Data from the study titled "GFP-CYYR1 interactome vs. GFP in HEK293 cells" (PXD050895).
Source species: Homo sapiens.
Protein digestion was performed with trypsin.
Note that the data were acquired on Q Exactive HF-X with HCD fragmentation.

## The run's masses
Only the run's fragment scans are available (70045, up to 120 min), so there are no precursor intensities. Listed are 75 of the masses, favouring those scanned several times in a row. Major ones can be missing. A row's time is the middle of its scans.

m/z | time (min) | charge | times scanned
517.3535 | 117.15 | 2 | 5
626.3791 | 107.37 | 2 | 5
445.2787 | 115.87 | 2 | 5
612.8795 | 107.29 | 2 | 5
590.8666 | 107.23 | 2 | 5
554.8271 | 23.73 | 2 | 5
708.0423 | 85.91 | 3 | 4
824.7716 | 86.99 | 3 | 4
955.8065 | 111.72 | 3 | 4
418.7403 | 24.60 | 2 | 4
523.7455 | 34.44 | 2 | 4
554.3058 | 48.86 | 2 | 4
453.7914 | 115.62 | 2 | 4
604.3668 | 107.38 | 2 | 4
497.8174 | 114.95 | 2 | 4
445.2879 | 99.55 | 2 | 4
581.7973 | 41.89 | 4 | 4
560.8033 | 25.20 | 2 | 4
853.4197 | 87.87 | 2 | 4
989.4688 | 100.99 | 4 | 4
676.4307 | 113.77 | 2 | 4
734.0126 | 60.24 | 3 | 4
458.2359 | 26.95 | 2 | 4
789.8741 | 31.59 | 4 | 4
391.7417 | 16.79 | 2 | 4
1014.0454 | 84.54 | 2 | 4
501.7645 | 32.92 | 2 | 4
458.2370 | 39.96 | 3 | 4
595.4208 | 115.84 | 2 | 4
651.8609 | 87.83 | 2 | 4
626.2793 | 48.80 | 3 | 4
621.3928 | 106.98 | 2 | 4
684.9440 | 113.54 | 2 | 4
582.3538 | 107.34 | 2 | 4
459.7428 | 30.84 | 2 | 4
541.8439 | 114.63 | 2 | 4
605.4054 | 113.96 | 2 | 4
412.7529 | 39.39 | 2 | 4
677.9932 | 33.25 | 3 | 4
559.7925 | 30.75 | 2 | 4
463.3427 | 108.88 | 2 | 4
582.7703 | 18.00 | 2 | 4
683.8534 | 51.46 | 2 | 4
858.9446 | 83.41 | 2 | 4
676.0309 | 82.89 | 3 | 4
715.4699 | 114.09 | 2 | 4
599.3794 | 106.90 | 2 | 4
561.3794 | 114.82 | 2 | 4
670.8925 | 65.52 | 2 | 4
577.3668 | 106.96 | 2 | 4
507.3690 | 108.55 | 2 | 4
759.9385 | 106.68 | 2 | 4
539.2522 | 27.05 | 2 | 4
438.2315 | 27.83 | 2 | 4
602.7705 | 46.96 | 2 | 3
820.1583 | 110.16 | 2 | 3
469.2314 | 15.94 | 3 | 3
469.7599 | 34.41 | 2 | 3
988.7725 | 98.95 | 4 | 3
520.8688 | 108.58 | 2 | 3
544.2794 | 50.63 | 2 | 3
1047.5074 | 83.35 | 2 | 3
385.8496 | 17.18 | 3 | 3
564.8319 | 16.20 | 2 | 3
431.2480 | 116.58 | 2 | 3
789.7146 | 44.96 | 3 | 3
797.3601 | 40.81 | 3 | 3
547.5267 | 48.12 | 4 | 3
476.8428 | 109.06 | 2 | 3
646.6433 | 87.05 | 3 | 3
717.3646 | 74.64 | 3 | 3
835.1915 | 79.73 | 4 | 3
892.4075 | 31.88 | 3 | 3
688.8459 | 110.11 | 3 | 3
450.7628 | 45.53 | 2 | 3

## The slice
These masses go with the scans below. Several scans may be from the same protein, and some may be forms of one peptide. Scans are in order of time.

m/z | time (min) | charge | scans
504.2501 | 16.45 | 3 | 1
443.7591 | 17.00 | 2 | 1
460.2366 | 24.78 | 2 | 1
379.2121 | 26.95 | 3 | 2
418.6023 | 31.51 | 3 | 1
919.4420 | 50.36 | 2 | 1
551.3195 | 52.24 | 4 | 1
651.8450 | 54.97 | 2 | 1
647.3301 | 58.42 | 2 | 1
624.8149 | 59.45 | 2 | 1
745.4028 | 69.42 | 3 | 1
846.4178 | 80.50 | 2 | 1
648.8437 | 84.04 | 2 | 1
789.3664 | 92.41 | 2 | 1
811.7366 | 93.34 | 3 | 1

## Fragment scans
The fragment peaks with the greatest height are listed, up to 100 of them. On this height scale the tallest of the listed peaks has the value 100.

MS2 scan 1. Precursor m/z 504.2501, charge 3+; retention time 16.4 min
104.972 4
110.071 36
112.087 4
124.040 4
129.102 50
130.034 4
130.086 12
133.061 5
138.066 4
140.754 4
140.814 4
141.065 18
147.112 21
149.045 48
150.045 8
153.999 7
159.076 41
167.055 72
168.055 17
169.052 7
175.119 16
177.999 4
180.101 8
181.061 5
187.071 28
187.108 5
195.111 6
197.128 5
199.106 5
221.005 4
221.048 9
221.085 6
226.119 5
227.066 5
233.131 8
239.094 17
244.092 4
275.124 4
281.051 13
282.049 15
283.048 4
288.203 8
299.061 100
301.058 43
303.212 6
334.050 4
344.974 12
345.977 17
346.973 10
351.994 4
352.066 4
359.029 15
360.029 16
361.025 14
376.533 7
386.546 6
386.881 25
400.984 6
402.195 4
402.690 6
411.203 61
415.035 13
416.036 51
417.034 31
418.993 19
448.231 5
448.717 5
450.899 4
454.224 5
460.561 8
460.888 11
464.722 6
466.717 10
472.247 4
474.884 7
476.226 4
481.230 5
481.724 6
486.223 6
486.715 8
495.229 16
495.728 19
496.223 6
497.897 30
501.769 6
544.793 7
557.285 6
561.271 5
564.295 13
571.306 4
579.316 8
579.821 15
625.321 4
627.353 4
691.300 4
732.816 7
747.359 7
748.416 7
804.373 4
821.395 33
Best hit: no confident match

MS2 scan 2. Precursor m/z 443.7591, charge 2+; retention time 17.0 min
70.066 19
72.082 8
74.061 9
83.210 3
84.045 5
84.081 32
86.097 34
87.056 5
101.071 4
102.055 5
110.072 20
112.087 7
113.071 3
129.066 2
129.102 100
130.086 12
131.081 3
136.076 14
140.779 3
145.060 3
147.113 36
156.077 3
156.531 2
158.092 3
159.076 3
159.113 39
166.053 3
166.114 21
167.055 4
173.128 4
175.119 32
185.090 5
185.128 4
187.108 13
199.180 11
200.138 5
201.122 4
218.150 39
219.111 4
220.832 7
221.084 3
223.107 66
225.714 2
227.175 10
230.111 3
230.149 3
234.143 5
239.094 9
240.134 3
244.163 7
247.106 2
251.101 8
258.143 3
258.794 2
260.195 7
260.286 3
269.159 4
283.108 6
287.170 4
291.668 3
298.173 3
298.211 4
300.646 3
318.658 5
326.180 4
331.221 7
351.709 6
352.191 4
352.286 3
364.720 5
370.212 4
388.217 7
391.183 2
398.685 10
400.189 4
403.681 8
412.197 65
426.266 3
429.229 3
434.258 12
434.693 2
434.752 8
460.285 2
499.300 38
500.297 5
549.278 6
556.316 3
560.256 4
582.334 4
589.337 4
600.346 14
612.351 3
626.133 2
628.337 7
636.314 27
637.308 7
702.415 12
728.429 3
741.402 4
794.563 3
Best hit: GTKTPINR
Est. probability: 85%
Peak annotations:
70.066	imm(P)
74.061	imm(T)
84.081	imm(K-NH3)
86.097	imm(L/I)
87.056	imm(N)
112.087	imm(R-NH3)
131.081	a2
158.092	y1-NH3
159.076	b2
175.119	y1
269.159	b3-H2O
287.170	b3
291.668	y5-H2O 2+
364.720	y6 2+
370.212	b4-H2O
388.217	b4
434.752	precursor-H2O 2+
499.300	y4
582.334	y5-H2O
600.346	y5
728.429	y6

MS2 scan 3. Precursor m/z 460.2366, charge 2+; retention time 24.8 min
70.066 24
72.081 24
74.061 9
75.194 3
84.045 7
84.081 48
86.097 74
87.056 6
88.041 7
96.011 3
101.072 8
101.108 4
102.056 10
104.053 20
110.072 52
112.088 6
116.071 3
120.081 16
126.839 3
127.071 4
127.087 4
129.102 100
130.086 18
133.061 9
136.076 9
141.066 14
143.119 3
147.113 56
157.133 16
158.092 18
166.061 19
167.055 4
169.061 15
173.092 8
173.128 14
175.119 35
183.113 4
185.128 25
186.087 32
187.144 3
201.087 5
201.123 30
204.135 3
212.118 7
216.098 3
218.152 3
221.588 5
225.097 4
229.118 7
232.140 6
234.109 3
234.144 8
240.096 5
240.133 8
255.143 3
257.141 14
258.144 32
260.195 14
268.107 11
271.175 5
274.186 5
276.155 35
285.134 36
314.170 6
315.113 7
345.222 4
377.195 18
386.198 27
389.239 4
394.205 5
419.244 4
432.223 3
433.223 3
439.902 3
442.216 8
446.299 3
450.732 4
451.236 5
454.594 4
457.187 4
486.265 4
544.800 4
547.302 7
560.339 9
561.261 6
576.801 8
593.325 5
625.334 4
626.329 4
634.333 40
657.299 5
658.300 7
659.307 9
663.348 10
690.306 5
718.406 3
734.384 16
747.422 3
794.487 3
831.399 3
Best hit: ANACNSVIK
Est. probability: 99%
Peak annotations:
72.081	imm(V)
84.081	imm(K-NH3)
86.097	imm(L/I)
87.056	imm(N)
101.108	imm(K)
129.102	y1-H2O
130.086	y1-NH3
147.113	y1
158.092	a2
169.061	b2-NH3
186.087	b2
240.096	b3-NH3
260.195	y2
446.299	y4
451.236	precursor-H2O 2+
560.339	y5
663.348	y6
734.384	y7
831.399	y8-NH3

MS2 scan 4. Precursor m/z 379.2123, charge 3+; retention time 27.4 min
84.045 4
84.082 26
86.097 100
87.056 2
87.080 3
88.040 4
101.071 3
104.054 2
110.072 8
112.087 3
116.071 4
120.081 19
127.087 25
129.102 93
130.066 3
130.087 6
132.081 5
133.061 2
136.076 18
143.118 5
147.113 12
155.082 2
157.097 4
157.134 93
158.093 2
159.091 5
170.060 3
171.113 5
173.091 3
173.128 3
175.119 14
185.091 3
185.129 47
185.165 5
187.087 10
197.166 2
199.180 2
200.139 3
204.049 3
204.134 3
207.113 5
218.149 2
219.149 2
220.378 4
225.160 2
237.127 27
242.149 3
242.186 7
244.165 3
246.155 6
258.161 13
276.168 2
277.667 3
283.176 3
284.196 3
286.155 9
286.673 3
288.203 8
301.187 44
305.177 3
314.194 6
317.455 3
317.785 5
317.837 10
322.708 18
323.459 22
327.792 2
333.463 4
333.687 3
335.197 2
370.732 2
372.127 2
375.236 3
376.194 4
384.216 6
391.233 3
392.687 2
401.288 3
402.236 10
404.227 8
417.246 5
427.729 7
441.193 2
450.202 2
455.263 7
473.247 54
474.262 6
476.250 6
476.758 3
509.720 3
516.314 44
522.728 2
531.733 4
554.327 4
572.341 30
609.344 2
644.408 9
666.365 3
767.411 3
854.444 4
Best hit: ALPSTGPHSLR
Est. probability: 99%
Peak annotations:
86.097	imm(L/I)
110.072	imm(H)
112.087	imm(R-NH3)
157.134	a2
158.093	y1-NH3
175.119	y1
185.129	b2
288.203	y2
305.177	y5 2+
317.837	y9 3+
333.687	y6 2+
375.236	y3
384.216	y7 2+
427.729	y8 2+
476.250	y9 2+
609.344	y5
666.365	y6
767.411	y7
854.444	y8
Likely interfering peptide: ALVATPGK [z=2] - y1 147.113, y2 204.134, b3 284.196, y3 301.187, y4 402.236, y6 572.341

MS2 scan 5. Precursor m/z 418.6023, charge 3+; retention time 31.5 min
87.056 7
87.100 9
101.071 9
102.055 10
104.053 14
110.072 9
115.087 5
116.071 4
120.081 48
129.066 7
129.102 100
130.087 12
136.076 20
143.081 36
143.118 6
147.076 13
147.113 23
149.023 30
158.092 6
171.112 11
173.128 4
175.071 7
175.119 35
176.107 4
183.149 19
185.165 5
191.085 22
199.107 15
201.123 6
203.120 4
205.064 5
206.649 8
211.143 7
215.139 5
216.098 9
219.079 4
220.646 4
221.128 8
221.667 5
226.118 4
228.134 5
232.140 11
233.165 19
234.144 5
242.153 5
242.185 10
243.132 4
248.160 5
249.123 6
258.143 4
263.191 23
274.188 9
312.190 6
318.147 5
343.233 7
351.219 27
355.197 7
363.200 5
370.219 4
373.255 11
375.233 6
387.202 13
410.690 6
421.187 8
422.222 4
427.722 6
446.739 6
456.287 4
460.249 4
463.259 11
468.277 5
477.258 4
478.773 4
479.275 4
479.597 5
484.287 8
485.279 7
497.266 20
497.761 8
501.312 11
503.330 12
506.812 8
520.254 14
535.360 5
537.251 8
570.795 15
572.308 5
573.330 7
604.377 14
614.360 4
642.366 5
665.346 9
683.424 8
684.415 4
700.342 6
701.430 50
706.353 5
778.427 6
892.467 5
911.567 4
Best hit: IKTPIPTSLRK
Est. probability: 99%
Peak annotations:
129.102	y1-H2O
130.087	y1-NH3
147.113	y1
220.646	b4 2+
242.185	b2
343.233	b3
351.219	y6 2+
456.287	y8 2+
503.330	y4
506.812	y9 2+
535.360	b5-H2O
604.377	y5
683.424	y6-H2O
701.430	y6
911.567	y8
Likely interfering peptide: LFTNLKDTSSK [z=3] - y2 234.144, y4 422.222, y5 537.251, y6 665.346, y7 778.427, y8 892.467

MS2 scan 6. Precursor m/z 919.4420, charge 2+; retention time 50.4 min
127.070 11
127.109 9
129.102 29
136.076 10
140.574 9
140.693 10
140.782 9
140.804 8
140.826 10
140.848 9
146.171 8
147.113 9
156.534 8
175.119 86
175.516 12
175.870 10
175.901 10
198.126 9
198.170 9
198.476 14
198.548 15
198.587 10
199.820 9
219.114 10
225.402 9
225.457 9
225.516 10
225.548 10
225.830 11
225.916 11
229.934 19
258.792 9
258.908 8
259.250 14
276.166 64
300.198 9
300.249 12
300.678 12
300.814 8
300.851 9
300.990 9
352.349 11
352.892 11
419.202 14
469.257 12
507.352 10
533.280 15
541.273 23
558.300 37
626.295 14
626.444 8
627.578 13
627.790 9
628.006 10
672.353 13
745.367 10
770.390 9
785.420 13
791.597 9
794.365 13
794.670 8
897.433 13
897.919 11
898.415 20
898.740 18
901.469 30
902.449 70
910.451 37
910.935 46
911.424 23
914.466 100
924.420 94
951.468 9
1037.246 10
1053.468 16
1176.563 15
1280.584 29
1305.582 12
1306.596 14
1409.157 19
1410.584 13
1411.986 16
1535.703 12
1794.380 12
Best hit: AFTGREFDELNPSAQR
Est. probability: 99%
Peak annotations:
175.119	y1
219.114	b2
533.280	b5
541.273	y5-NH3
558.300	y5
672.353	y6
785.420	y7
897.433	y8-NH3
910.451	precursor-H2O 2+
910.935	precursor-NH3 2+
914.466	y8
924.420	b8
1053.468	b9
1176.563	y10
1280.584	b11
1305.582	y11
1306.596	y11 isotope
1535.703	b14

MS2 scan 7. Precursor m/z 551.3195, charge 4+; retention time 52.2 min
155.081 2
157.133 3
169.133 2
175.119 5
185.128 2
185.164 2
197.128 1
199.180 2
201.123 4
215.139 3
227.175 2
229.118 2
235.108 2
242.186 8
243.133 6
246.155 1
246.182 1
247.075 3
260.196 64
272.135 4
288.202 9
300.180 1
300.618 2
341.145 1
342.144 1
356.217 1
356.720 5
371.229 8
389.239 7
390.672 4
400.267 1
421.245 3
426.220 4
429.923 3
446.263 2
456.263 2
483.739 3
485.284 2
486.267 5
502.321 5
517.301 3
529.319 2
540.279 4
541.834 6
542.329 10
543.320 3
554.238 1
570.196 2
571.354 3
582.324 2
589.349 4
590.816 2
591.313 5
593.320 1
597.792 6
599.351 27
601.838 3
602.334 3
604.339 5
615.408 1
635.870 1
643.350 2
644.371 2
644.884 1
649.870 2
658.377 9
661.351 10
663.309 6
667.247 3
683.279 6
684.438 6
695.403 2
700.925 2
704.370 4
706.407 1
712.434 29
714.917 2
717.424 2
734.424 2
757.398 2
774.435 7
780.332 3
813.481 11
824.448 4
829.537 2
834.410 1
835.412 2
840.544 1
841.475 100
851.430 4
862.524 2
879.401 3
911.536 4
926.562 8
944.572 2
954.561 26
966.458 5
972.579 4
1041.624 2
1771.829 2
Best hit: VIHRDIKPENLLLGSAGELK
Est. probability: 99%
Peak annotations:
185.164	a2
242.186	y2-H2O
260.196	y2
341.145	internal PEN
371.229	y3-H2O
389.239	y3
446.263	y4
517.301	y5
593.320	b10-NH3 2+
601.838	b10 2+
604.339	y6
643.350	y7-H2O
649.870	b11-NH3 2+
658.377	b11 2+
661.351	y7
706.407	b12-NH3 2+
714.917	b12 2+
734.424	b6
757.398	y8-NH3
774.435	y8
862.524	b7
Likely interfering peptide: IACHEEPVMDLDFDSQKAR [z=4] - y1 175.119, b2 185.128, y2 246.155, b5 554.238, b6 683.279, y6 704.370, b7 780.332, b8 879.401, y8 966.458

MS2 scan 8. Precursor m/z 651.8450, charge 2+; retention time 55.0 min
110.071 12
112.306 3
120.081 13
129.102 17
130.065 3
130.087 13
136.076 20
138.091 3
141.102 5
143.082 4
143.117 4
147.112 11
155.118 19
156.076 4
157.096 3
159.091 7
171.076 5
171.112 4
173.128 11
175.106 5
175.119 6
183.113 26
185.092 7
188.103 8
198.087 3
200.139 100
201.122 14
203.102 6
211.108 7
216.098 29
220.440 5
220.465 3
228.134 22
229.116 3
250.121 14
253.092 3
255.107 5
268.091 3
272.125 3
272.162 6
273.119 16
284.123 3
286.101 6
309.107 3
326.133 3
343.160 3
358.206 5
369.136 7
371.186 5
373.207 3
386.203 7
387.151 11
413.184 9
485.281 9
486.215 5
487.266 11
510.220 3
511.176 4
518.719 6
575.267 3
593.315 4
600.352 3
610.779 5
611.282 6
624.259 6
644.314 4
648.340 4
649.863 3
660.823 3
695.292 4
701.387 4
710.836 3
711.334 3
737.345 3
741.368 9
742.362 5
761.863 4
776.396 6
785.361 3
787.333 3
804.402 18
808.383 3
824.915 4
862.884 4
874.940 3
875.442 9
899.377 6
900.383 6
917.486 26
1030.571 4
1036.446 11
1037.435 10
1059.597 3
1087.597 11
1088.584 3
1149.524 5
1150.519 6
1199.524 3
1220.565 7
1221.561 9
Best hit: NTGIICTIGPASR
Est. probability: 99%
Peak annotations:
175.119	y1
188.103	a2
198.087	b2-H2O
216.098	b2
255.107	b3-H2O
273.119	b3
358.206	a4
386.203	b4
487.266	y5
701.387	y7
804.402	y8
917.486	y9
1030.571	y10
1087.597	y11
Likely interfering peptide: NLDSTTVAIHDEEIYCK [z=3] - y1 147.112, b2 228.134, y2 250.121, b3 343.160, y3 413.184, y7 899.377, y8 1036.446, y9 1149.524, y10 1220.565

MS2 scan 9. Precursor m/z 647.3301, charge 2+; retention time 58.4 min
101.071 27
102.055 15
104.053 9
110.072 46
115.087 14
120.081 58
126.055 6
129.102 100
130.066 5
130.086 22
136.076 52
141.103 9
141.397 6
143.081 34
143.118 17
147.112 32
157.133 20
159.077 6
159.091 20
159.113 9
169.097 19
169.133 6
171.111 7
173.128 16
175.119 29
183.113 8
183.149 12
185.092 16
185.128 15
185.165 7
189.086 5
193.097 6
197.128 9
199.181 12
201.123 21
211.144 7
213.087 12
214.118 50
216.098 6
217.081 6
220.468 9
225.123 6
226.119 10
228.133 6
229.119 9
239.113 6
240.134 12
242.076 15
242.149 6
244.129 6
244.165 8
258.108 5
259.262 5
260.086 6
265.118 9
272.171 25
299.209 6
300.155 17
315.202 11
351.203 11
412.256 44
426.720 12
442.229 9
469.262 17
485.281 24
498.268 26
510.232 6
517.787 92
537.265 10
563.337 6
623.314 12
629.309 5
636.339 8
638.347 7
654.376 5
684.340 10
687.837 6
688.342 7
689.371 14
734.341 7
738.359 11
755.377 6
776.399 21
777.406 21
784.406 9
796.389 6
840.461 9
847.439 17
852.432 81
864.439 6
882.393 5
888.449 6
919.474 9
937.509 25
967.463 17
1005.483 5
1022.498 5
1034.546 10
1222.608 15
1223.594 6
Best hit: AAALDPAWPEPR
Est. probability: 99%
Peak annotations:
102.055	imm(E)
115.087	a2
143.081	b2
159.091	imm(W)
175.119	y1
214.118	b3
272.171	y2
300.155	internal ALD
426.720	y7 2+
442.229	b5
498.268	y4
510.232	internal WPEP
684.340	y5
738.359	y6-NH3
755.377	y6
796.389	b8
852.432	y7
967.463	y8
1022.498	b10
1222.608	y11

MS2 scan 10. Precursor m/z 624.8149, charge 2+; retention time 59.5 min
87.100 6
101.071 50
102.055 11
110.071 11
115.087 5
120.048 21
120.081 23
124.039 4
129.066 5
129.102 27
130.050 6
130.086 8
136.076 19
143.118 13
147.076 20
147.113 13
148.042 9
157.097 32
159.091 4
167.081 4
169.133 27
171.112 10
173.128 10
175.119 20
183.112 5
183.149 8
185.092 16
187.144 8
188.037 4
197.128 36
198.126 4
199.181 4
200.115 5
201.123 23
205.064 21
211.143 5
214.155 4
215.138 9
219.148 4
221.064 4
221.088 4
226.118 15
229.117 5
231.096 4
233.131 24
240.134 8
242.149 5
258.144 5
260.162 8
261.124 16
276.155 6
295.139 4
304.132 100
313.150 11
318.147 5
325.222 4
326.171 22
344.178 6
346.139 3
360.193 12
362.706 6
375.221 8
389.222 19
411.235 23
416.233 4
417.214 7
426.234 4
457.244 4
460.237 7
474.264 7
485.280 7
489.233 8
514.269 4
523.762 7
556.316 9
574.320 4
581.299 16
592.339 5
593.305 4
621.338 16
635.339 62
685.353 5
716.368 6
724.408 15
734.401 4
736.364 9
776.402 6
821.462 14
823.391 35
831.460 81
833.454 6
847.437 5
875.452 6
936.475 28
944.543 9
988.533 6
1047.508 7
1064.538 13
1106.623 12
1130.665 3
Best hit: SPQLSDFGLER
Est. probability: 99%
Peak annotations:
101.071	imm(Q)
102.055	imm(E)
120.081	imm(F)
157.097	a2
167.081	b2-H2O
175.119	y1
185.092	b2
295.139	b3-H2O
313.150	b3
426.234	b4
457.244	y4-NH3
474.264	y4
523.762	y9-H2O 2+
581.299	y10 2+
621.338	y5
736.364	y6
823.391	y7
936.475	y8
1047.508	y9-NH3
1064.538	y9

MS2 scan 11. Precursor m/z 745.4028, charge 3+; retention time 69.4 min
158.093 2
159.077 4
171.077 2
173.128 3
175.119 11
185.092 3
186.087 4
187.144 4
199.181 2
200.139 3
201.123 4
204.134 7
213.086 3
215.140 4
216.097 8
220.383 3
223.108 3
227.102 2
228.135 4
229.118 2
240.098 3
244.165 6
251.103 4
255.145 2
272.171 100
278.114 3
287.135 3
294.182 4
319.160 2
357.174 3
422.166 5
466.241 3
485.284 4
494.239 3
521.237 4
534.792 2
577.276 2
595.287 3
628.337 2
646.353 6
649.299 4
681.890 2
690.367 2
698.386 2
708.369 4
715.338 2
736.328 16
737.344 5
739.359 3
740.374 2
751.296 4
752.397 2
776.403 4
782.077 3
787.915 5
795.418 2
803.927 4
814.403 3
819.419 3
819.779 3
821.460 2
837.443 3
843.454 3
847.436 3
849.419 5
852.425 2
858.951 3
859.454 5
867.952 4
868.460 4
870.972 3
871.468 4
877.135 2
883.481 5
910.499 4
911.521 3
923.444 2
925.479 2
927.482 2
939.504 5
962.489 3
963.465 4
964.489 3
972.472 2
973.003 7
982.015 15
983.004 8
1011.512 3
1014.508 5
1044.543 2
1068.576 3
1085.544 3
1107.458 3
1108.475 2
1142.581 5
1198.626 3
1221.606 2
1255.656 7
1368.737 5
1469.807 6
Best hit: IDQHTLLQSIVNRTDLDPR
Est. probability: 99%
Peak annotations:
158.093	y1-NH3
175.119	y1
201.123	a2
229.118	b2
255.145	y2-NH3
272.171	y2
357.174	b3
466.241	a4
494.239	b4
577.276	b5-H2O
595.287	b5
690.367	b6-H2O
708.369	b6
821.460	b7
858.951	b15-H2O 2+
859.454	b15-NH3 2+
867.952	b15 2+
868.460	b15 2+ isotope
870.972	y15 2+
871.468	y15 2+ isotope
939.504	y16 2+
973.003	b17-H2O 2+
982.015	b17 2+
Likely interfering peptide: TGGAYGEDLGADYNLSQVCDGK [z=3] - b2 159.077, y2 204.134, b3 216.097, b4 287.135, y3 319.160, y4 422.166, y5 521.237, y6 649.299, y7 736.328, b12 1107.458

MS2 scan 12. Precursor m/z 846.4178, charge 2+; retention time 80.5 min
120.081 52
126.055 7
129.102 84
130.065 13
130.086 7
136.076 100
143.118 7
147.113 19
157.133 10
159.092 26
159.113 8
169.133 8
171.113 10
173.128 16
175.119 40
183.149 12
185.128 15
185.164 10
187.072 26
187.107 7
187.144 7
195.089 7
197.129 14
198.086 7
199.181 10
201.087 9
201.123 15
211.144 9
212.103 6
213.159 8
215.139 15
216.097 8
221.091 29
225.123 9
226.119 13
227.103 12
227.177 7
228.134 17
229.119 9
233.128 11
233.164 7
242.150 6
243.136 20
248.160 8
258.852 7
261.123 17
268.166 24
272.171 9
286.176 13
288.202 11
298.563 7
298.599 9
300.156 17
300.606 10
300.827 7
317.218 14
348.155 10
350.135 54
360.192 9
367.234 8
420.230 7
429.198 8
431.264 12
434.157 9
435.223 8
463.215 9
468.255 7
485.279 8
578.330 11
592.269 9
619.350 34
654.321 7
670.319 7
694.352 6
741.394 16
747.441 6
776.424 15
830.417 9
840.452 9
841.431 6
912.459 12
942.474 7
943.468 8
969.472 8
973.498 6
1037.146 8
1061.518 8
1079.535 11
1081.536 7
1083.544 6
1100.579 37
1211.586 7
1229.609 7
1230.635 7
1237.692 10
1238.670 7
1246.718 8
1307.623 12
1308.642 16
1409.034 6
Best hit: YGELEPYVYFNKGL
Est. probability: 99%
Peak annotations:
120.081	imm(F)
136.076	imm(Y)
171.113	y2-H2O
221.091	b2
300.156	internal GEL
317.218	y3
350.135	b3
360.192	internal PYV
429.198	internal GELE
431.264	y4
435.223	a4
463.215	b4
578.330	y5
592.269	b5
741.394	y6
840.452	y7
1083.544	y9-NH3
1100.579	y9
1211.586	y10-H2O
1229.609	y10

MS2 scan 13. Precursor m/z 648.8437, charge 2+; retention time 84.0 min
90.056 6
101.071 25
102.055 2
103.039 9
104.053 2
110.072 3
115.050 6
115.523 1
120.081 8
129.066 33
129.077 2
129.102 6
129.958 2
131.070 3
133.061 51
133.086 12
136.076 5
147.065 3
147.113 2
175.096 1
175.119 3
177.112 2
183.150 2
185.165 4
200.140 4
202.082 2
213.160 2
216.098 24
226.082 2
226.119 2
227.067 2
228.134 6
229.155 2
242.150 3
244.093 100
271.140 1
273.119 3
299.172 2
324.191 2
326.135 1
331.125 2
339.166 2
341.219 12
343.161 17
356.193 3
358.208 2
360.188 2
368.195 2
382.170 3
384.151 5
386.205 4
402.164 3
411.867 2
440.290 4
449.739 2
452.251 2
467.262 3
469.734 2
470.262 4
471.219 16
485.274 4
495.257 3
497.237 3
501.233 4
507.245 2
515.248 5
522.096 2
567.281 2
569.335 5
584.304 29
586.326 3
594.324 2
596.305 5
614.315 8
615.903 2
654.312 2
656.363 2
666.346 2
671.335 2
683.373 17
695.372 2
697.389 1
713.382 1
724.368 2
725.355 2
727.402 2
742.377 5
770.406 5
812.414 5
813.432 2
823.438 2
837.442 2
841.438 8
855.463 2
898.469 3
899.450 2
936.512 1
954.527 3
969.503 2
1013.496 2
Best hit: SQGLDVQEPPVK
Est. probability: 90%
Peak annotations:
101.071	imm(Q)
102.055	imm(E)
129.102	y1-H2O
147.113	y1
216.098	b2
229.155	y2-NH3
273.119	b3
358.208	a4
368.195	b4-H2O
386.205	b4
440.290	y4
501.233	b5
569.335	y5
697.389	y6

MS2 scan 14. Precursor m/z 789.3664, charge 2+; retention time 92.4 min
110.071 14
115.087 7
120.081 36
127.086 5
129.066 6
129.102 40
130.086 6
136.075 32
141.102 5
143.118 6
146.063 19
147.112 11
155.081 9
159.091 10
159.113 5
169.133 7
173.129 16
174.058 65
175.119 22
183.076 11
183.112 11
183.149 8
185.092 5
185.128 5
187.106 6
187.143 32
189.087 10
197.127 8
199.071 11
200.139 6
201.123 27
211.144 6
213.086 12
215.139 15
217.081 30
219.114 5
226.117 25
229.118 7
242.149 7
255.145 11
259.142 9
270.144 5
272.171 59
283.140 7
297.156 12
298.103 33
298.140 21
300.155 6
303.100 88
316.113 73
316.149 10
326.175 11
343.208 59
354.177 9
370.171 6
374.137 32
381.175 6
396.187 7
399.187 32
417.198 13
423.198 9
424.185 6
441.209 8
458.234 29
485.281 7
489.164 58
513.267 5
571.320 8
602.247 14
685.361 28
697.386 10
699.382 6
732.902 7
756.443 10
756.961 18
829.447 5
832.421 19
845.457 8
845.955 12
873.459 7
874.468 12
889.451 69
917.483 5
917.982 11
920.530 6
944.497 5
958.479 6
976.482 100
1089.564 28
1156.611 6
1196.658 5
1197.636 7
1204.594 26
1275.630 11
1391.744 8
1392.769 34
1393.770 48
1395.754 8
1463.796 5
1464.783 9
Best hit: [+42.0106]-MEADLSGFNIDAPR
Est. probability: 99%
Peak annotations:
120.081	imm(F)
146.063	a1
173.129	internal LS-CO
174.058	b1
175.119	y1
183.112	internal LS-H2O
201.123	internal LS
229.118	internal DL
255.145	y2-NH3
272.171	y2
298.103	internal EAD-H2O
298.140	internal DLS-H2O
300.155	internal ADL
303.100	b2
316.113	internal EAD
316.149	internal DLS
343.208	y3
374.137	b3
441.209	y4-NH3
458.234	y4
489.164	b4
571.320	y5
602.247	b5
685.361	y6
889.451	y8
958.479	y9-H2O
976.482	y9
1089.564	y10
1204.594	y11
1275.630	y12

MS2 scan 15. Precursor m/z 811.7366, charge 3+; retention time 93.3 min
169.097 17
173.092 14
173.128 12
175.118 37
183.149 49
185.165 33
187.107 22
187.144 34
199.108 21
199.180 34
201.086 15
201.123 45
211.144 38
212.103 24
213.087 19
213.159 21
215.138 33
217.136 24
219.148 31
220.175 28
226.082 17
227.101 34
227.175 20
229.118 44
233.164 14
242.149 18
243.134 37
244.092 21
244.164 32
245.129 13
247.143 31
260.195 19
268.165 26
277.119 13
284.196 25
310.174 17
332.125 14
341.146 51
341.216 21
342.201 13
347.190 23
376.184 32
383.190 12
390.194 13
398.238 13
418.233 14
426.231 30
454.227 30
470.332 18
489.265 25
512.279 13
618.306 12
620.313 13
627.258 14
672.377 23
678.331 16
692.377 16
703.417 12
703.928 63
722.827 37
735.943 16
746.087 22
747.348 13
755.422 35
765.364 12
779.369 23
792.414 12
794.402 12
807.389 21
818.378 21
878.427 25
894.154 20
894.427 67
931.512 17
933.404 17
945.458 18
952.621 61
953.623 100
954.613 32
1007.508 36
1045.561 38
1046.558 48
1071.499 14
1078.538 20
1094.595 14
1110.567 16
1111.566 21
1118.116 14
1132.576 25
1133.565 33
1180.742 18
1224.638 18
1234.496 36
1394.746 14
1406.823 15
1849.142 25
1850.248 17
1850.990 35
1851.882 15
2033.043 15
Best hit: DLLEGKNWDVNAALSDFEQLR
Est. probability: 90%
Peak annotations:
175.118	y1
201.123	a2
229.118	b2
342.201	b3
678.331	b12 2+
692.377	y5
807.389	y6
894.427	y7
1007.508	y8
1071.499	b9
1078.538	y9
1132.576	y10-NH3

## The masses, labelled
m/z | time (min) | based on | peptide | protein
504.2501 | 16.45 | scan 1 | unknown | -
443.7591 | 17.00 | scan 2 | GTKTPINR | MTA2
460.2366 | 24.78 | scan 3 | ANACNSVIK | ATP2A2
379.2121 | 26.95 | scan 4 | ALPSTGPHSLR | SNX30
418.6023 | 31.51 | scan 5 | IKTPIPTSLRK | MRPL14
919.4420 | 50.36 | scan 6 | AFTGREFDELNPSAQR | ATP2A2
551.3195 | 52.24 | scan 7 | VIHRDIKPENLLLGSAGELK | AURKA
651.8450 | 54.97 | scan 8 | NTGIICTIGPASR | PKM
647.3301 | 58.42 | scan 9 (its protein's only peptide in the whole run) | AAALDPAWPEPR | TTC5 (rests on one peptide)
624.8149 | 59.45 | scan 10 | SPQLSDFGLER | SKA3
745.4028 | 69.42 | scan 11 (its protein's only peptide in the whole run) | IDQHTLLQSIVNRTDLDPR | TNRC6A (rests on one peptide)
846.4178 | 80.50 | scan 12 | YGELEPYVYFNKGL | SFXN2
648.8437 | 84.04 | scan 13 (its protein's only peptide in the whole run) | SQGLDVQEPPVK | CEP152 (rests on one peptide)
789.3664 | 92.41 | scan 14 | [+42.0106]-MEADLSGFNIDAPR | SFXN2
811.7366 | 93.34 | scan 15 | DLLEGKNWDVNAALSDFEQLR | OTUD7B

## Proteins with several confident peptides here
- Scans 3 and 6: 2 peptides of Sarcoplasmic/endoplasmic reticulum calcium ATPase 2 (ATP2A2, P16615). These scans cover residues 468-476 and 651-666 of its 1042 residues.
- Scans 12 and 14: 2 peptides of Sideroflexin-2 (SFXN2, Q96NB2). These scans cover residues 1-14 and 309-322 of its 322 residues.